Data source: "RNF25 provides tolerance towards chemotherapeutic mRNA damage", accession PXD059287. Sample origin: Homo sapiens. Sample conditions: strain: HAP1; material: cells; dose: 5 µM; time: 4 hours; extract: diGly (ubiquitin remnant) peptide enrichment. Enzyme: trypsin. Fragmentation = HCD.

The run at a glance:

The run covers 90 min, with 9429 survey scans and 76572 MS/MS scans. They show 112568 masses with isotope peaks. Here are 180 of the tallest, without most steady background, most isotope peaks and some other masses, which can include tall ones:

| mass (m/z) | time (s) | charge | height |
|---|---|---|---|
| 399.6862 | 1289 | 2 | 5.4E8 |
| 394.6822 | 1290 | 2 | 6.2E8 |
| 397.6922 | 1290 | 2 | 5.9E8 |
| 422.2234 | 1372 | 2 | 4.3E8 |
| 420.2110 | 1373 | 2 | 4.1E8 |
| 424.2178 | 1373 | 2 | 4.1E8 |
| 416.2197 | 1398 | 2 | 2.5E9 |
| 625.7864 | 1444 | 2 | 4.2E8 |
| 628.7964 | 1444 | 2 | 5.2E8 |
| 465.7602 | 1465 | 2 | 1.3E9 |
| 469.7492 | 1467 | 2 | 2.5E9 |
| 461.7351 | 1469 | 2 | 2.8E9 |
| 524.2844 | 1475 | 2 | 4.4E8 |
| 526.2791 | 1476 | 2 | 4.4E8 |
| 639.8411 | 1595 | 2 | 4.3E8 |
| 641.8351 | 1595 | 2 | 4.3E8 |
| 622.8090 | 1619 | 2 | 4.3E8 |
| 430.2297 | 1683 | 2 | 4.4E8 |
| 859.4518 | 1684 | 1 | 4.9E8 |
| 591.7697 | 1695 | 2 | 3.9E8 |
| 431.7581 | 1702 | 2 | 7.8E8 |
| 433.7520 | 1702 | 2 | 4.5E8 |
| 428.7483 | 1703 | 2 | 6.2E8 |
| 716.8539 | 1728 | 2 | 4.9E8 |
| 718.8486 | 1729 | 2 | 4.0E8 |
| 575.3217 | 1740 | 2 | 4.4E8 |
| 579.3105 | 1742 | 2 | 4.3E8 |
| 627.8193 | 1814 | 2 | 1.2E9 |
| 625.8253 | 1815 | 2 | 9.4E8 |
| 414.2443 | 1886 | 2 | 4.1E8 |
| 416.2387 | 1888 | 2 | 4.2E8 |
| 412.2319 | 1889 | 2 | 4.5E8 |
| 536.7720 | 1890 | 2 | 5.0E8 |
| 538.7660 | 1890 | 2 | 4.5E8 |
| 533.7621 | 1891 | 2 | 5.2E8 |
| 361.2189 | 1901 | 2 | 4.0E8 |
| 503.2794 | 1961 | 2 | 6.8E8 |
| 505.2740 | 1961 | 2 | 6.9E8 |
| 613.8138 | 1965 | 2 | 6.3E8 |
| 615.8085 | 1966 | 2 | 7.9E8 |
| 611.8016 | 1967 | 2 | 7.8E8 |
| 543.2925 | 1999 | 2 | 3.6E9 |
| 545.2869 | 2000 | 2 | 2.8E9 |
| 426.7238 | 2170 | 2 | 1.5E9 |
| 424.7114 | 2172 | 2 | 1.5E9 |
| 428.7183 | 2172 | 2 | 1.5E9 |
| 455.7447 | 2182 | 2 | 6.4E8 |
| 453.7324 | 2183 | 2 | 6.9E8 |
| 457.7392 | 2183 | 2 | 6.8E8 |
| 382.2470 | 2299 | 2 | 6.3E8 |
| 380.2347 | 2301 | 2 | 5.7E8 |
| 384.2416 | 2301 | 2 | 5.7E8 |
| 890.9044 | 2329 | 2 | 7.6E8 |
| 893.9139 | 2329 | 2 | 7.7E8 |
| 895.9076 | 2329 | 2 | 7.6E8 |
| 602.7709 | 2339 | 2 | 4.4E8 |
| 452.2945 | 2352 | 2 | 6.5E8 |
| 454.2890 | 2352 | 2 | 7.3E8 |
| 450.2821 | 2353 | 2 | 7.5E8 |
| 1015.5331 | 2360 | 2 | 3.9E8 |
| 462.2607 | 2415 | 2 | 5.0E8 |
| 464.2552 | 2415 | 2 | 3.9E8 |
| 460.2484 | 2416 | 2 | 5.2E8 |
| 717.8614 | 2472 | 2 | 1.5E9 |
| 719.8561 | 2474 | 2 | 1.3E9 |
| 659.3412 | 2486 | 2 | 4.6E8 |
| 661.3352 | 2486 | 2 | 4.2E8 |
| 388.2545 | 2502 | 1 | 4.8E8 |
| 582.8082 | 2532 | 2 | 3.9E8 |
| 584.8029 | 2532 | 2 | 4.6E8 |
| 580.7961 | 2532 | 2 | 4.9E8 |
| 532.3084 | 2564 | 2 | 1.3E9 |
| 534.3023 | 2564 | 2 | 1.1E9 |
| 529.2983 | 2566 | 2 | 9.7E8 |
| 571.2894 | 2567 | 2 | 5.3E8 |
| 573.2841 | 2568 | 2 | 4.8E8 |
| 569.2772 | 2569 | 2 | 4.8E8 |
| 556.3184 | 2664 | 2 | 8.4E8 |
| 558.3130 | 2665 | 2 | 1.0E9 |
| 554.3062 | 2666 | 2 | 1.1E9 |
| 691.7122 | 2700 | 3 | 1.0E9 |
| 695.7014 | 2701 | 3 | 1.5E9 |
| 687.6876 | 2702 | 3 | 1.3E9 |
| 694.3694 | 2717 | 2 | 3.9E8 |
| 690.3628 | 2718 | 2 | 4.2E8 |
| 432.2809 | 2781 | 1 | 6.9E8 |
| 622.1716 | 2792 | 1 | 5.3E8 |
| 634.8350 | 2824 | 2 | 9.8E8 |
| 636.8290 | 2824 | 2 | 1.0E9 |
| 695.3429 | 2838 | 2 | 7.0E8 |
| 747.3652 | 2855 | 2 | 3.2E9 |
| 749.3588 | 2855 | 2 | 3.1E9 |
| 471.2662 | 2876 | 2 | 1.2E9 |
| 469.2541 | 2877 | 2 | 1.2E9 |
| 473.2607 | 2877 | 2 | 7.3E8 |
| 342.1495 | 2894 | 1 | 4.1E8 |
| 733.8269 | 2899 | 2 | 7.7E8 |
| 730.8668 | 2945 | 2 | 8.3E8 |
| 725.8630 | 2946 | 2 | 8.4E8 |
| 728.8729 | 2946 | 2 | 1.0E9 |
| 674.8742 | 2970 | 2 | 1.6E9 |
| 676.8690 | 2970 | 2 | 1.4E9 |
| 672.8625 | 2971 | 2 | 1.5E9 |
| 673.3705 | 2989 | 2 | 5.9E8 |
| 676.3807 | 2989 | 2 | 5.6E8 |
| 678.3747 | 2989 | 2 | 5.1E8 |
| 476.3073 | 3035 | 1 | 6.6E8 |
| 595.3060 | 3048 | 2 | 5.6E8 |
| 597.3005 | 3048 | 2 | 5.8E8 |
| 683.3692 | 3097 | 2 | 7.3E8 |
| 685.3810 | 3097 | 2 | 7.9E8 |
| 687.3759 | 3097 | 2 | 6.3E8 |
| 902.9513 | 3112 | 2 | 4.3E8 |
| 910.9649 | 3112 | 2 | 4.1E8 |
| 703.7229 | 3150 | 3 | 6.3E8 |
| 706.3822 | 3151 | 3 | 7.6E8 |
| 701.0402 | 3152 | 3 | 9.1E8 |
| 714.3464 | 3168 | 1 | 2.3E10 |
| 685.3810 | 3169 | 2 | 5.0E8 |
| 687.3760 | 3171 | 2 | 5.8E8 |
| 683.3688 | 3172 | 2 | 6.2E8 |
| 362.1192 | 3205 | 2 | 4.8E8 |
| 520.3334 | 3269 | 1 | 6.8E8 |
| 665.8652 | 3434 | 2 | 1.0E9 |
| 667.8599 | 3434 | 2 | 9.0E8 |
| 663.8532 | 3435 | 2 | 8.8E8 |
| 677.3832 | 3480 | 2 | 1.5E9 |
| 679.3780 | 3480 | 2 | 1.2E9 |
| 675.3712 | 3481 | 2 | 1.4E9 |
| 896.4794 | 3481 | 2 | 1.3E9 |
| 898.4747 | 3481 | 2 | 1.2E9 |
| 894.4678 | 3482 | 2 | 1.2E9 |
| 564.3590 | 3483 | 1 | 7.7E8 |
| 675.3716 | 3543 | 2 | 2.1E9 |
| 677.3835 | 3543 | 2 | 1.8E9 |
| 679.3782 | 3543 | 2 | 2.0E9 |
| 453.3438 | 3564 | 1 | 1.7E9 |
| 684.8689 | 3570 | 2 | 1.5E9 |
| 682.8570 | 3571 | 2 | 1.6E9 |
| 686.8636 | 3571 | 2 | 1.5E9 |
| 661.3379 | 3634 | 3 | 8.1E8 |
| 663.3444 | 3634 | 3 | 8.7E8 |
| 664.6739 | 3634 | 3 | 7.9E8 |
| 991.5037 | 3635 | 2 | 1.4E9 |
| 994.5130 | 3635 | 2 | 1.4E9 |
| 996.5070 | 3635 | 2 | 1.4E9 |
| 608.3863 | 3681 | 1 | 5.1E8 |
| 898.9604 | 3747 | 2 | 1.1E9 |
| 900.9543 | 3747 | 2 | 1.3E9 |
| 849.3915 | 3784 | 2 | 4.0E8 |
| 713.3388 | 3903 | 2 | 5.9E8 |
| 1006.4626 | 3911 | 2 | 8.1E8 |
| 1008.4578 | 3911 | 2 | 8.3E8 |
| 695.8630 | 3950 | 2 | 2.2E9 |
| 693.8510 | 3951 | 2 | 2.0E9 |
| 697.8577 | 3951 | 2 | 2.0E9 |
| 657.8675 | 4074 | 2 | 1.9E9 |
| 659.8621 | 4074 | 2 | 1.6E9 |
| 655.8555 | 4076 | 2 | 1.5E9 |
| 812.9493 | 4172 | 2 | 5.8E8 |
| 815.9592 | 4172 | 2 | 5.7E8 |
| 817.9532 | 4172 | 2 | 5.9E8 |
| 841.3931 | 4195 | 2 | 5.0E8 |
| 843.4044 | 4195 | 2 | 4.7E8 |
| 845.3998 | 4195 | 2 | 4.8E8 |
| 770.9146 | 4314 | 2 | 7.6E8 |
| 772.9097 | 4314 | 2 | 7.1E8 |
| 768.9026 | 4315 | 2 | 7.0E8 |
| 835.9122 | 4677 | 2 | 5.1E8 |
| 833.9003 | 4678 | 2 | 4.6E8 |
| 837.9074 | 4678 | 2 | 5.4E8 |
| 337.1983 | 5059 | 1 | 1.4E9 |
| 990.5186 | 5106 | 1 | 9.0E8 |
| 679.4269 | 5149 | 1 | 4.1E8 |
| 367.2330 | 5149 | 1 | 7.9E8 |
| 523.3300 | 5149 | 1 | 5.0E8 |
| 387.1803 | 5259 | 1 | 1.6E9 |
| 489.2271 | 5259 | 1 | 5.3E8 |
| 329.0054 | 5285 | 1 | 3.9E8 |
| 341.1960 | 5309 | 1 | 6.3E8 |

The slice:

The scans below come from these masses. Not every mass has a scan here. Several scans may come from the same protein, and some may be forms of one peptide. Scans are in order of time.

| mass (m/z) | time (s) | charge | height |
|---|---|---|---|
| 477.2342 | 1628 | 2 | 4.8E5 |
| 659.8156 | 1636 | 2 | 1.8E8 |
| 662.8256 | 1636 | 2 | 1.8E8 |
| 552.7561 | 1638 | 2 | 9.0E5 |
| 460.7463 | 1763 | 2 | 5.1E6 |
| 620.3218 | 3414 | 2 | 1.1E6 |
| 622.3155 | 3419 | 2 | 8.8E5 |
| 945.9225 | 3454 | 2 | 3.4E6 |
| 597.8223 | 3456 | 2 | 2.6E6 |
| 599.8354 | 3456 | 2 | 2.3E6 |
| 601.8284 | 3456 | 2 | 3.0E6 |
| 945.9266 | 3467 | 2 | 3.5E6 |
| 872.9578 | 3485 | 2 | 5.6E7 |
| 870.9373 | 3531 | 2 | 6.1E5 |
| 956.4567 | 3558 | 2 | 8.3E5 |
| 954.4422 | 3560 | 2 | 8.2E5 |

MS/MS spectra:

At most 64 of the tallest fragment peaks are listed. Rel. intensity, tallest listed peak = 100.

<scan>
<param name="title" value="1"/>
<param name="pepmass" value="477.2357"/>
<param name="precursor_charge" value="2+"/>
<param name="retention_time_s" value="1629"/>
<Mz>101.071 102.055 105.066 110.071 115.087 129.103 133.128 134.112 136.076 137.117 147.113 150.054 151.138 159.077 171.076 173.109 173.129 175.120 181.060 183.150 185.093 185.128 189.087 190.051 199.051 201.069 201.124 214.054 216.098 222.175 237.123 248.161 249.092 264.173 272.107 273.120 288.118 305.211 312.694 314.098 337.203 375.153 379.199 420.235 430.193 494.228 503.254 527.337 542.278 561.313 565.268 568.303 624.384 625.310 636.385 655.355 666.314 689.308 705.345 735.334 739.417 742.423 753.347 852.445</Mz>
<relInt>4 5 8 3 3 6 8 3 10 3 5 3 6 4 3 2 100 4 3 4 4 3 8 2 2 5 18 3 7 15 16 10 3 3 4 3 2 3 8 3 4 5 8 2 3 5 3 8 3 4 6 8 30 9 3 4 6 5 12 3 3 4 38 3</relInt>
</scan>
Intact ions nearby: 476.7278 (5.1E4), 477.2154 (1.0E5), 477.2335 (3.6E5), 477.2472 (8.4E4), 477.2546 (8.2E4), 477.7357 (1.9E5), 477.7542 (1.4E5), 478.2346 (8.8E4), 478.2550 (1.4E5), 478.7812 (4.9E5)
Proposed peptide: SLSTADMTK
Probability: 99%
Source protein: Cytosol aminopeptidase (LAP3, P28838)
Annotated peaks:
y1 147.113
y2 248.161
y3 379.199
y4 494.228
y5 565.268
y6 666.314
y7 753.347
b2 201.124
y1-H2O 129.103
y7-H2O 735.334
a2 173.129
internal ST-H2O 171.076
internal ST 189.087
internal TAD 288.118
internal STAD 375.153

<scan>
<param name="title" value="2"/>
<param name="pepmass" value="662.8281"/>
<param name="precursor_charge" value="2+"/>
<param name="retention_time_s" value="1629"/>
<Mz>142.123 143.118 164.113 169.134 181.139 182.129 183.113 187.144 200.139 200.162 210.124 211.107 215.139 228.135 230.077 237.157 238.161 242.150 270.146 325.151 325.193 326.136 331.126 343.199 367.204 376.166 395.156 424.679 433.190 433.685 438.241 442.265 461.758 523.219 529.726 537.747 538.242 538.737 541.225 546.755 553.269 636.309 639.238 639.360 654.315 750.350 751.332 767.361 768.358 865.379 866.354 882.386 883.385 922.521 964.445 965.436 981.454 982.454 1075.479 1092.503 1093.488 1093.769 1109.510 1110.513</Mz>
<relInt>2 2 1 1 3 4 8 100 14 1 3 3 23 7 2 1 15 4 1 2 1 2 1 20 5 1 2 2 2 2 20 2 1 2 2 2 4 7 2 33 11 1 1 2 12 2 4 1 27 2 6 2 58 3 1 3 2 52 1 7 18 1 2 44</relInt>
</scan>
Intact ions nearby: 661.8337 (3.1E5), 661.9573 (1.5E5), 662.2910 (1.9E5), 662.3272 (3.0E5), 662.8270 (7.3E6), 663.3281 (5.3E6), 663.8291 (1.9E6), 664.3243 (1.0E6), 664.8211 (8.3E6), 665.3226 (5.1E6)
Proposed peptide: TIQVDNTDAEGR(+6)
Probability: 99%
Source protein: Cytosol aminopeptidase (LAP3, P28838)
Annotated peaks:
y1 181.139
y2 238.161
y3 367.204
y4 438.241
y5 553.269
y6 654.315
y7 768.358
y8 883.385
y9 982.454
y10 1110.513
b2 215.139
b3 343.199
b4 442.265
y1-NH3 164.113
y6-H2O 636.309
y7-H2O 750.350
y7-NH3 751.332
y7-NH3 2+ 376.166
y8-H2O 865.379
y8-NH3 866.354
y8-H2O 2+ 433.190
y8-NH3 2+ 433.685
y9-H2O 964.445
y9-NH3 965.436
y10-H2O 1092.503
y10-NH3 1093.488
y10-H2O 2+ 546.755
a2 187.144
internal QV-CO 200.139
internal QV 228.135
internal DN 230.077
internal IQ 242.150
internal DNT 331.126

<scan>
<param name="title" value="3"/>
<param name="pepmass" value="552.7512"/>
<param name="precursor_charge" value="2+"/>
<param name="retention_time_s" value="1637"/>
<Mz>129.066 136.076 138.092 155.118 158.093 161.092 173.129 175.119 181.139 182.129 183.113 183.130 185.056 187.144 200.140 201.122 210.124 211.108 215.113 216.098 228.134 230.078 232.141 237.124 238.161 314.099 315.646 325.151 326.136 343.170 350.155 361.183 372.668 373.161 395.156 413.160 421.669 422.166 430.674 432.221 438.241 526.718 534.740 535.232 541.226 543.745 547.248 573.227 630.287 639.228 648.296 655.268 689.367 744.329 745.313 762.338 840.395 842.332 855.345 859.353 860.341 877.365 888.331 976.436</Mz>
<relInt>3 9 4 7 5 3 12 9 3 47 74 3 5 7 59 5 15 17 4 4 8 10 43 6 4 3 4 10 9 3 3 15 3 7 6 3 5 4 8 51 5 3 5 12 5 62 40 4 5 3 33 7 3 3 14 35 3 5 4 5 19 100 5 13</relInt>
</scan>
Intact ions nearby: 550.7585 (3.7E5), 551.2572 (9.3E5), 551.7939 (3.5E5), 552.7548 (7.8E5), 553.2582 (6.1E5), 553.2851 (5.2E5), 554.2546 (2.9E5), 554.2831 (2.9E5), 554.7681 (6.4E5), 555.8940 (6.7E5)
Proposed peptide: QVDNTDAEGR
Probability: 99%
Source protein: Cytosol aminopeptidase (LAP3, P28838)
Annotated peaks:
y1 175.119
y2 232.141
y3 361.183
y4 432.221
y5 547.248
y6 648.296
y7 762.338
y8 877.365
y9 976.436
b2 228.134
y1-NH3 158.093
y2-NH3 215.113
y3-H2O 343.170
y6-H2O 630.287
y6-H2O 2+ 315.646
y7-NH3 745.313
y7-H2O 2+ 372.668
y7-NH3 2+ 373.161
y8-H2O 859.353
y8-NH3 860.341
y8-NH3 2+ 430.674
b2-H2O 210.124
b2-NH3 211.108
b3-H2O 325.151
b3-NH3 326.136
b5-NH3 541.226
b6-H2O 655.268
b8-H2O 855.345
a2 200.140
prec-H2O 2+ 543.745
internal NT 216.098
internal DN 230.078

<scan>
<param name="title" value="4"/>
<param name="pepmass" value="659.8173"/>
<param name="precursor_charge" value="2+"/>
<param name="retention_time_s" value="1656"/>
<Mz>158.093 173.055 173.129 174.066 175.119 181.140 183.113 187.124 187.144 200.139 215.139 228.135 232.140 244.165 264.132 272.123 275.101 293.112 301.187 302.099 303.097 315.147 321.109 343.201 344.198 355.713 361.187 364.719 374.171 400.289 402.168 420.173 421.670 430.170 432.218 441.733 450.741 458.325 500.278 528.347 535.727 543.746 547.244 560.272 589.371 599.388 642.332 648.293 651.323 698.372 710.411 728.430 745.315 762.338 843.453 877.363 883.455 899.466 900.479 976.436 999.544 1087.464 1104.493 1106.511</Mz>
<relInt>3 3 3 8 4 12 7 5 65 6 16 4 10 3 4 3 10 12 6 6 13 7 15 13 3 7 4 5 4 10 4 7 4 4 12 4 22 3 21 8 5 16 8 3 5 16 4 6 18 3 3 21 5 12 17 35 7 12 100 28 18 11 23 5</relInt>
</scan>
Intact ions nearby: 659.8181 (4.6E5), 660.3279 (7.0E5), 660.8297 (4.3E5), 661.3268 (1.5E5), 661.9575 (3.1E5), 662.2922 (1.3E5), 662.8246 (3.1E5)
Relative to scan 2, the neutral mass is about 6.02 Da lighter. Recurring here: that scan's b2 and b3. Moved by the same mass: that scan's y1 to 175.119, y2 to 232.140, y3 to 361.187, y4 to 432.218, y5 to 547.244.
Proposed peptide: TIQVDNTDAEGR
Probability: 99%
Source protein: Cytosol aminopeptidase (LAP3, P28838)
Annotated peaks:
y1 175.119
y2 232.140
y3 361.187
y4 432.218
y5 547.244
y6 648.293
y7 762.338
y8 877.363
y9 976.436
y10 1104.493
b2 215.139
b3 343.201
y1-NH3 158.093
y7-NH3 745.315
y10-NH3 1087.464
y10-H2O 2+ 543.746
a2 187.144

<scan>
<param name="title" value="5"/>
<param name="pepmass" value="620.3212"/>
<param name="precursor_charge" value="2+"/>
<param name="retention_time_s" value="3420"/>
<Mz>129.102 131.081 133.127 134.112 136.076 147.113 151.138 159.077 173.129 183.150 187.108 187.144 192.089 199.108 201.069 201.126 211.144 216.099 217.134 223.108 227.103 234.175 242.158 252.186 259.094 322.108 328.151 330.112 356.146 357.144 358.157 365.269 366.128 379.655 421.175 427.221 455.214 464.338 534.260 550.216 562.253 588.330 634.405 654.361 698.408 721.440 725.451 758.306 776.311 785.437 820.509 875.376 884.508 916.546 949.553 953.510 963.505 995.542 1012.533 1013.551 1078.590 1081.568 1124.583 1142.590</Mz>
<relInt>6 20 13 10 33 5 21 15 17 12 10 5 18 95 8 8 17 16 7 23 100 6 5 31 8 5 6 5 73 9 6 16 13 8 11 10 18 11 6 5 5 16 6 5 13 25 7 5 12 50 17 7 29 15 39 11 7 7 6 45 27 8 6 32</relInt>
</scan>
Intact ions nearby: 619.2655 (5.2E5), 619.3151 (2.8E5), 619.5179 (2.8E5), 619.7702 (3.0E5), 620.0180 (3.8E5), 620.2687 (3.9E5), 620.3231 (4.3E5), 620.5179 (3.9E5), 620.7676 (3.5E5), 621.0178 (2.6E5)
Proposed peptide: SAGAC[+125.0477]TAAAFLK[+4.0251]
Probability: 85%
Also possible: something unlisted [15%]
Source protein: Cytosol aminopeptidase (LAP3, P28838)
Annotated peaks:
y1 151.138
y7 725.451
y8 953.510
y10 1081.568
b2 159.077
b3 216.099
y1-H2O 133.127
y1-NH3 134.112
a2 131.081

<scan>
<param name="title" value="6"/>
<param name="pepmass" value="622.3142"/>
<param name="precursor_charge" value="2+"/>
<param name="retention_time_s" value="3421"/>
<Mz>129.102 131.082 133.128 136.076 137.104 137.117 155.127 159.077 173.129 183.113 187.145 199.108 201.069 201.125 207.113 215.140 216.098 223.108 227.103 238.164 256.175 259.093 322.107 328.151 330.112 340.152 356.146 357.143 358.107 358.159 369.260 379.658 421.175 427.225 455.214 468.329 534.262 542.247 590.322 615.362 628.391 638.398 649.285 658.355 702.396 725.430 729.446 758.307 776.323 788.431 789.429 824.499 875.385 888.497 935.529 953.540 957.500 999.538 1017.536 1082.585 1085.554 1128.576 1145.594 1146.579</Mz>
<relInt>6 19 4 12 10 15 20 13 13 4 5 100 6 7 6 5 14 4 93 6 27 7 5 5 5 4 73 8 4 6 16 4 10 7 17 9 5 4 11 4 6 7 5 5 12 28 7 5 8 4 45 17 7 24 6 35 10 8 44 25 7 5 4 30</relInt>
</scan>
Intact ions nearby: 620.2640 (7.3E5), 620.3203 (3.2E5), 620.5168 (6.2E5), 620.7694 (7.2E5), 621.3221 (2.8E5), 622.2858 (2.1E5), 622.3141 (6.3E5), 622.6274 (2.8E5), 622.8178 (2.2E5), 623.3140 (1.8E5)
Relative to scan 5, the neutral mass is about 3.99 Da heavier. The peaks in common include that scan's b2 and b3. Shifted by that mass: that scan's y1 to 155.127, y7 to 729.446, y8 to 957.500, y10 to 1085.554.
Proposed peptide: SAGAC[+125.0477]TAAAFLK[+8.0142]
Probability: 85%
Also possible: something unlisted [15%]
Source protein: Cytosol aminopeptidase (LAP3, P28838)
Annotated peaks:
y1 155.127
y6 628.391
y7 729.446
y8 957.500
y10 1085.554
b2 159.077
b3 216.098
b8 758.307
y1-H2O 137.117
a2 131.082

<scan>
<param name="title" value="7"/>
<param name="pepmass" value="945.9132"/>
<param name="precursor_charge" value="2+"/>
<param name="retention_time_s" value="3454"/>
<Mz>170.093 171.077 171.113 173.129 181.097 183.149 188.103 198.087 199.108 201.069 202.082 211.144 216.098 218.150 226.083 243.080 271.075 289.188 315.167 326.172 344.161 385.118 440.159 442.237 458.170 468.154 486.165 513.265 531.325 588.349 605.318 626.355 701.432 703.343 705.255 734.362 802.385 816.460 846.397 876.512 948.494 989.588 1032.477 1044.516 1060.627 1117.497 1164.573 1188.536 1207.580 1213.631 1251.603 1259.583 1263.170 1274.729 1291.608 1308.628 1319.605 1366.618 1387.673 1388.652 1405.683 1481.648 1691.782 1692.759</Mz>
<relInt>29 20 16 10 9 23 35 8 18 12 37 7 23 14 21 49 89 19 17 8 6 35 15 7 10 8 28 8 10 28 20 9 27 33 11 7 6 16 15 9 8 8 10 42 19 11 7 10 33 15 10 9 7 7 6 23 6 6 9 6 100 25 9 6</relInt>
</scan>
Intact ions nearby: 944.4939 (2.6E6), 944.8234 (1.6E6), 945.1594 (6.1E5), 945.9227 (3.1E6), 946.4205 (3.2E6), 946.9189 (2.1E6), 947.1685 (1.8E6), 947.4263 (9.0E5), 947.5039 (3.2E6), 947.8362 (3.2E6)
Proposed peptide: [+42.0106]-C[+125.0477]NTPTYC[+125.0477]DLGK[+114.0429]AAK
Probability: 90%
Source protein: Non-selective voltage-gated ion channel VDAC3 (VDAC3, Q9Y277)
Annotated peaks:
y2 218.150
y3 289.188
y4 531.325
y5 588.349
y6 701.432
y7 816.460
y8 1044.516
y9 1207.580
y10 1308.628
y11 1405.683
y11 2+ 703.343
b1 271.075
b2 385.118
b3 486.165
y10-NH3 1291.608
y11-H2O 1387.673
y11-NH3 1388.652
b3-H2O 468.154
a1 243.080
a3 458.170
internal LG 171.113
internal TP-H2O 181.097
internal NT-CO 188.103
internal NT-H2O 198.087
internal TP 199.108
internal NT 216.098
internal PTYC[+125.0477]D 705.255

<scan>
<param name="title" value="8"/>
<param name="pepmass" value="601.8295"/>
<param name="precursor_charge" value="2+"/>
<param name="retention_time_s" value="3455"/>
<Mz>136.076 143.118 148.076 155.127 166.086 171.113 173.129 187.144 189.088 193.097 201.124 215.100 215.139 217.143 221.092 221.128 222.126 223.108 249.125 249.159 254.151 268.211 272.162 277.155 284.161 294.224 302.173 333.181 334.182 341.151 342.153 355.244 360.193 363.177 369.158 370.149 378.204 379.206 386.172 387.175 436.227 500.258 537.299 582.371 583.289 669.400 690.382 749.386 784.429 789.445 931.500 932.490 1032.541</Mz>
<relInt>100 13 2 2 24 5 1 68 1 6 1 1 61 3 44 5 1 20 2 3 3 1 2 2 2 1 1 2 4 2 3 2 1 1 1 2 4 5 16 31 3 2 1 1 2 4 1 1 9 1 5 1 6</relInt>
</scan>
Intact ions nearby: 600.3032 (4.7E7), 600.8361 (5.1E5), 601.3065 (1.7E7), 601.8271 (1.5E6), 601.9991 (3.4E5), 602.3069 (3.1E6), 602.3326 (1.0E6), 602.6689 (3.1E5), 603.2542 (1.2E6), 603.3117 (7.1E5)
Proposed peptide: GITFDSGGISIK(+8)
Probability: 90%
Source protein: Cytosol aminopeptidase (LAP3, P28838)
Annotated peaks:
y1 155.127
y2 268.211
y3 355.244
y6 582.371
y7 669.400
y8 784.429
y9 931.500
y10 1032.541
b2 171.113
b3 272.162
b3-H2O 254.151
a2 143.118

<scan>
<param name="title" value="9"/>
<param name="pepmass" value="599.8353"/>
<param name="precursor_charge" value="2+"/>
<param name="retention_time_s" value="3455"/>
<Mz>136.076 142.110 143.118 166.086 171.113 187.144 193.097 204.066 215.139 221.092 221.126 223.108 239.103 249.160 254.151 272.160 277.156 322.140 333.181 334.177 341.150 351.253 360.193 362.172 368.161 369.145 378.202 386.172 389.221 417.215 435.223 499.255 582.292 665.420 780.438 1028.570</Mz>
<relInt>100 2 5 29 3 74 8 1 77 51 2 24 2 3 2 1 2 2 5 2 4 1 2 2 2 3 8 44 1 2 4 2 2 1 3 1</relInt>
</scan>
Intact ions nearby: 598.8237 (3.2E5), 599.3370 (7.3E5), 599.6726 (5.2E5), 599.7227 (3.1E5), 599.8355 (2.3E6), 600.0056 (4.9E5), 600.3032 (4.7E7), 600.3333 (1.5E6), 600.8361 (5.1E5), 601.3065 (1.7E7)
Compared with scan 8, this peptide measures about 3.99 Da lighter. Shared peaks include scan 8's b2 and b3. Moved by the same mass: that scan's y3 to 351.253, y7 to 665.420, y8 to 780.438, y10 to 1028.570.
Proposed peptide: GITFDSGGISIK(+4)
Probability: 60%
Also possible: something unlisted [40%]
Source protein: Cytosol aminopeptidase (LAP3, P28838), if the peptide is right
Annotated peaks:
y3 351.253
y7 665.420
y8 780.438
y10 1028.570
b2 171.113
b3 272.160
b3-H2O 254.151
a2 143.118

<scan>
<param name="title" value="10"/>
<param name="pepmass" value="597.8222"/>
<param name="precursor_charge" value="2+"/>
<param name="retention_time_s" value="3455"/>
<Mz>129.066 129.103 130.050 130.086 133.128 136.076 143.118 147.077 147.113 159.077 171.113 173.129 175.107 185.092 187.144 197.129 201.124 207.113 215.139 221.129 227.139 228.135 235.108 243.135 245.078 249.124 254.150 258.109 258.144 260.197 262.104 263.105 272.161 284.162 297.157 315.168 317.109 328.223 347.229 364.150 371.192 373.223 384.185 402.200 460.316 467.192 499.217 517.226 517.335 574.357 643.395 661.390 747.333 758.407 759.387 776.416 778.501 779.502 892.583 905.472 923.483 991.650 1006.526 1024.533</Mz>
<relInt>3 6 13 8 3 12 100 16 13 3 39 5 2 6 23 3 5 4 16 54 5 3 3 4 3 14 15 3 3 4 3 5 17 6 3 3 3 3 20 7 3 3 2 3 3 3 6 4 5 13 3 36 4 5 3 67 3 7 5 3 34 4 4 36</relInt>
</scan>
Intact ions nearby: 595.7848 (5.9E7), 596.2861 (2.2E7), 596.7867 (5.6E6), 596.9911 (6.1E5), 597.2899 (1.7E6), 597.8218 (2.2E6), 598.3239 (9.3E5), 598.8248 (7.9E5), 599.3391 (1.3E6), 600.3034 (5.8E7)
Relative to scan 8, the neutral mass is about 8.01 Da lighter. Recurring here: that scan's b2 and b3. Moved by the same mass: that scan's y1 to 147.113, y2 to 260.197, y3 to 347.229, y6 to 574.357, y7 to 661.390.
Proposed peptide: GITFDSGGISIK
Probability: 99%
Source protein: Cytosol aminopeptidase (LAP3, P28838)
Annotated peaks:
y1 147.113
y2 260.197
y3 347.229
y4 460.316
y5 517.335
y6 574.357
y7 661.390
y8 776.416
y9 923.483
y10 1024.533
b2 171.113
b3 272.161
y1-H2O 129.103
y1-NH3 130.086
y8-H2O 758.407
y8-NH3 759.387
y9-H2O 905.472
y10-H2O 1006.526
b3-H2O 254.150
a2 143.118
internal IS-CO 173.129
internal IT-CO 187.144
internal IT-H2O 197.129
internal IS 201.124
internal IT 215.139
internal TF-CO 221.129
internal GGI 228.135
internal FD-CO 235.108
internal TF 249.124
internal GIS 258.144
internal FD 263.105
internal SGGI 315.168
internal DSGG 317.109
internal TFD 364.150

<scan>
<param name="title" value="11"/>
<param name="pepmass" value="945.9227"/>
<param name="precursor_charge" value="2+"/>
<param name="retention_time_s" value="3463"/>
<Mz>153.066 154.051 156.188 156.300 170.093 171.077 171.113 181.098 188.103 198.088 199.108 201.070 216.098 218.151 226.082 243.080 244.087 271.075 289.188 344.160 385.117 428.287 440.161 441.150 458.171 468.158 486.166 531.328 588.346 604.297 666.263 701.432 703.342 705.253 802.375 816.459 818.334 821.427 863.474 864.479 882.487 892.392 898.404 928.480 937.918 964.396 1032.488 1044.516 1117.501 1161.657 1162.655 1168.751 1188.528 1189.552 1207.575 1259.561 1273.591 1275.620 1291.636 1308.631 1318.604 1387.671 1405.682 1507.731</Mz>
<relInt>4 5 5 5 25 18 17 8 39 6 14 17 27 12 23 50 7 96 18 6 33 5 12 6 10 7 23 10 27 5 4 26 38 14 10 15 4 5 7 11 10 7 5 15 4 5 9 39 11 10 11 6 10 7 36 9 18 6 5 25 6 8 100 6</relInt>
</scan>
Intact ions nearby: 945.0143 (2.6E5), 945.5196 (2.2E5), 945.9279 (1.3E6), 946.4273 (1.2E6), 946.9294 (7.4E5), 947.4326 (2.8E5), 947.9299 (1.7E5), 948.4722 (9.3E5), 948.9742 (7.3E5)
The same precursor as scan 7 and at about the same time. The peaks in common include that scan's y5, y6, y7, y8, y9, y10, y11 and y11 2+.
Proposed peptide: [+42.0106]-C[+125.0477]NTPTYC[+125.0477]DLGK[+114.0429]AAK
Probability: 90%
Source protein: Non-selective voltage-gated ion channel VDAC3 (VDAC3, Q9Y277)
Annotated peaks:
y2 218.151
y3 289.188
y4 531.328
y5 588.346
y6 701.432
y7 816.459
y8 1044.516
y9 1207.575
y9 2+ 604.297
y10 1308.631
y11 1405.682
y11 2+ 703.342
b1 271.075
b2 385.117
b3 486.166
y11-H2O 1387.671
y13-NH3 2+ 802.375
b3-H2O 468.158
b5-H2O 666.263
a1 243.080
a3 458.171
internal LG 171.113
internal TP-H2O 181.098
internal NT-CO 188.103
internal NT-H2O 198.088
internal TP 199.108
internal NT 216.098
internal PTYC[+125.0477]D 705.253

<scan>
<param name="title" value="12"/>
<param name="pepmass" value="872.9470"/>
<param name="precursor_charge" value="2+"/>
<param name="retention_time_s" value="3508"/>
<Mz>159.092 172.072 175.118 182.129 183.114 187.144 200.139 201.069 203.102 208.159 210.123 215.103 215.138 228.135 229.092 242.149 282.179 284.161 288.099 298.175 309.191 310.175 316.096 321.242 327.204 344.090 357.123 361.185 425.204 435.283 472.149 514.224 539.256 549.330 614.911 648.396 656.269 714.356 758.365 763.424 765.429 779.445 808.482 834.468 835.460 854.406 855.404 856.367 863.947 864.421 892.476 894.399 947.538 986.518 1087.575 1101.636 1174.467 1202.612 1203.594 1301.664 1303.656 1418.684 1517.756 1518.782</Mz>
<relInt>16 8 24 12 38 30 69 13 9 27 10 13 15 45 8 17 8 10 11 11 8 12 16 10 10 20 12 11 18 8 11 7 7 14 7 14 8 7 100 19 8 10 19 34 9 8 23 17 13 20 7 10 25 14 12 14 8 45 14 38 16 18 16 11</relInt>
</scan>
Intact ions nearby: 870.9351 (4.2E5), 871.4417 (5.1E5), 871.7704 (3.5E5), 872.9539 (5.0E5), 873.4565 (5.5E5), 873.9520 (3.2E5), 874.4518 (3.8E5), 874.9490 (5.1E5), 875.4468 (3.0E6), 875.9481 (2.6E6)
Proposed peptide: QVVDC[+125.0477]QLADVNNIGK[+4.0251]
Probability: 90%
Source protein: Cytosol aminopeptidase (LAP3, P28838)
Annotated peaks:
y2 208.159
y3 321.242
y4 435.283
y5 549.330
y6 648.396
y7 763.424
y8 834.468
y9 947.538
y11 1303.656
y12 1418.684
y13 1517.756
b2 228.135
b3 327.204
b2-H2O 210.123
b3-H2O 309.191
b3-NH3 310.175
b4-NH3 425.204
b7-NH3 894.399
a2 200.139
prec-H2O 2+ 863.947
prec-NH3 2+ 864.421
internal DC[+125.0477]Q 472.149

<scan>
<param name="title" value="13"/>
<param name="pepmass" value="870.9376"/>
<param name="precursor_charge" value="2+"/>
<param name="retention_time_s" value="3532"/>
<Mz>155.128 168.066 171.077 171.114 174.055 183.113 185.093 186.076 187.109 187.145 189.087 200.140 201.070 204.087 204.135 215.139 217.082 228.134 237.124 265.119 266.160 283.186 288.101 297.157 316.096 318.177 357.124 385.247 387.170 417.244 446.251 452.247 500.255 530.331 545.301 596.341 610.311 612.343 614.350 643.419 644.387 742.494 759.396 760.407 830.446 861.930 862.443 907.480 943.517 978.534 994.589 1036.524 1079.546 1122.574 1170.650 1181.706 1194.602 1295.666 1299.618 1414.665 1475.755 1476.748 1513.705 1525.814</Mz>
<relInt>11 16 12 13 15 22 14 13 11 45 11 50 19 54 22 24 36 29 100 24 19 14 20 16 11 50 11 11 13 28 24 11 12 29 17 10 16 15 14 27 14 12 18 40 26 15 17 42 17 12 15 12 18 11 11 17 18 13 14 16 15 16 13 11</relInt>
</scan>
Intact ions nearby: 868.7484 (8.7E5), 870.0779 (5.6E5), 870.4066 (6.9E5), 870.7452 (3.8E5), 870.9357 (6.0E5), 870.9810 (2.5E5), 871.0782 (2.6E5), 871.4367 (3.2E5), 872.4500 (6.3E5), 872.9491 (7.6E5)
Relative to scan 12, the neutral mass is about 4.02 Da lighter. Shared peaks include scan 12's b2. Shifted by that mass: that scan's y2 to 204.135, y5 to 545.301, y7 to 759.396, y8 to 830.446, y9 to 943.517.
Proposed peptide: QVVDC[+125.0477]QLADVNNIGK
Probability: 90%
Source protein: Cytosol aminopeptidase (LAP3, P28838)
Annotated peaks:
y2 204.135
y5 545.301
y7 759.396
y8 830.446
y9 943.517
y11 1299.618
y12 1414.665
y13 1513.705
b2 228.134
y2-NH3 187.109
a2 200.140
prec-H2O 2+ 861.930

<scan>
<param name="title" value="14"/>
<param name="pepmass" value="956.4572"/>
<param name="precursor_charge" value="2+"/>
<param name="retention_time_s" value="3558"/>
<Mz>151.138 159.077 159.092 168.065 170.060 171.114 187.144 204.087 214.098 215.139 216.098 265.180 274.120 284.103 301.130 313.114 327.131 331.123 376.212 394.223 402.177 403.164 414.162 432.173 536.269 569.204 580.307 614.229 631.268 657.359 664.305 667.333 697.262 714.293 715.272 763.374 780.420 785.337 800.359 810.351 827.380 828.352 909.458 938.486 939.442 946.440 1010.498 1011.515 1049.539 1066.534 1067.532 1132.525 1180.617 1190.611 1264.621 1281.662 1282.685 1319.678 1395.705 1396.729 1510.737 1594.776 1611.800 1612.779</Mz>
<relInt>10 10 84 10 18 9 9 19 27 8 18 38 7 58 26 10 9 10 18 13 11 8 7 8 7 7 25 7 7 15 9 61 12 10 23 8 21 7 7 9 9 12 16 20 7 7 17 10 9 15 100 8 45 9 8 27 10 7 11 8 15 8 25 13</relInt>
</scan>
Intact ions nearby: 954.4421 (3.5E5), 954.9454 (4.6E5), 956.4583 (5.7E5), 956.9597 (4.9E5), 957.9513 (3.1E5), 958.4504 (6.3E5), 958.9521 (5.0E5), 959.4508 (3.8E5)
Proposed peptide: WNTDNTLGTEISWENK(+4)
Probability: 99%
Source protein: Non-selective voltage-gated ion channel VDAC3 (VDAC3, Q9Y277)
Annotated peaks:
y1 151.138
y2 265.180
y3 394.223
y4 580.307
y5 667.333
y6 780.420
y7 909.458
y8 1010.498
y9 1067.532
y10 1180.617
y11 1281.662
y12 1395.705
y13 1510.737
y14 1611.800
b2 301.130
b3 402.177
y3-H2O 376.212
y11-NH3 1264.621
y14-NH3 1594.776
b2-NH3 284.103
b5-NH3 614.229
b6-H2O 714.293
b6-NH3 715.272
b7-H2O 827.380
b7-NH3 828.352
internal GT 159.077
internal LG 171.114
internal TL-CO 187.144
internal TL 215.139
internal NT 216.098
internal SW 274.120
internal NTD-H2O 313.114
internal NTD 331.123
internal SWE 403.164
internal TDNT 432.173
immonium W 159.092

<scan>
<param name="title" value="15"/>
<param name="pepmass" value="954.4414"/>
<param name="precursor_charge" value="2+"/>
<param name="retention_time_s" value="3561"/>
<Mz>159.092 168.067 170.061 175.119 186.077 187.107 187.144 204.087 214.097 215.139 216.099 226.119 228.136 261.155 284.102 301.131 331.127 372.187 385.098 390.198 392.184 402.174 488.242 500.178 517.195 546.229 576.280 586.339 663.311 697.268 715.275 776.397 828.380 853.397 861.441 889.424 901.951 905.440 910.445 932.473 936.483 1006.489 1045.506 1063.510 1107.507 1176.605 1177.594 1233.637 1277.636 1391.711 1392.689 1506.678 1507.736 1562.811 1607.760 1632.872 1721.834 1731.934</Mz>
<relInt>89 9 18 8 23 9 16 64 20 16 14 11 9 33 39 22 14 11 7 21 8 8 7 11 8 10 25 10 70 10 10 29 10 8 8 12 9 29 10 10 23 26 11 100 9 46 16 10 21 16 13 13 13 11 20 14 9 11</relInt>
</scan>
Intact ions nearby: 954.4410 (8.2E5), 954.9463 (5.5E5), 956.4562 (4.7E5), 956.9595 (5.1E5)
Against scan 14, the neutral mass is about 4.03 Da lighter. The peaks in common include scan 14's b2 and b3. Shifted by that mass: that scan's y2 to 261.155, y3 to 390.198, y4 to 576.280, y5 to 663.311, y6 to 776.397.
Proposed peptide: WNTDNTLGTEISWENK
Probability: 99%
Source protein: Non-selective voltage-gated ion channel VDAC3 (VDAC3, Q9Y277)
Annotated peaks:
y2 261.155
y3 390.198
y4 576.280
y5 663.311
y6 776.397
y7 905.440
y8 1006.489
y9 1063.510
y10 1176.605
y11 1277.636
y14 1607.760
b2 301.131
b3 402.174
y3-H2O 372.187
y9-H2O 1045.506
b2-NH3 284.102
b4-NH3 500.178
b6-NH3 715.275
internal TL-CO 187.144
internal TL 215.139
internal NT 216.099
internal NTD 331.127
immonium W 159.092

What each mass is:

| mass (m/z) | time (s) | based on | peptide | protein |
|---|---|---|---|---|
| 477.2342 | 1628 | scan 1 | SLSTADMTK | LAP3 |
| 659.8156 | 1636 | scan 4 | TIQVDNTDAEGR | LAP3 |
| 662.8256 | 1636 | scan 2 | TIQVDNTDAEGR(+6) | LAP3 |
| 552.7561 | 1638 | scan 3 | QVDNTDAEGR | LAP3 |
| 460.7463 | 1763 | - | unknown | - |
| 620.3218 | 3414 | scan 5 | SAGAC[+125.0477]TAAAFLK[+4.0251] | LAP3 |
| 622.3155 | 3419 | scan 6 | SAGAC[+125.0477]TAAAFLK[+8.0142] | LAP3 |
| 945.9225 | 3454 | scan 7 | [+42.0106]-C[+125.0477]NTPTYC[+125.0477]DLGK[+114.0429]AAK | VDAC3 |
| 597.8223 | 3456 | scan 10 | GITFDSGGISIK | LAP3 |
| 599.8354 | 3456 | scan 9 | GITFDSGGISIK(+4) (uncertain) | LAP3, if the peptide is right |
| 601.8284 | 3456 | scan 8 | GITFDSGGISIK(+8) | LAP3 |
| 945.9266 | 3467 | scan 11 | [+42.0106]-C[+125.0477]NTPTYC[+125.0477]DLGK[+114.0429]AAK | VDAC3 |
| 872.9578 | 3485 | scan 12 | QVVDC[+125.0477]QLADVNNIGK[+4.0251] | LAP3 |
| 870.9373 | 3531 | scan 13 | QVVDC[+125.0477]QLADVNNIGK | LAP3 |
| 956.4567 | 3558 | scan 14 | WNTDNTLGTEISWENK(+4) | VDAC3 |
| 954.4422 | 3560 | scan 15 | WNTDNTLGTEISWENK | VDAC3 |

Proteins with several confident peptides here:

- Scans 1, 2, 3, 4, 5, 6, 8, 10, 12 and 13: 6 peptides of Cytosol aminopeptidase (LAP3, P28838). These scans cover residues 26-34, 283-294, 357-368, 441-455 and 458-469 of its 519 residues. Scan 9 may belong here too.
- Scans 7, 11, 14 and 15: 2 peptides of Non-selective voltage-gated ion channel VDAC3 (VDAC3, Q9Y277). These scans cover residues 2-15 and 75-90 of its 283 residues.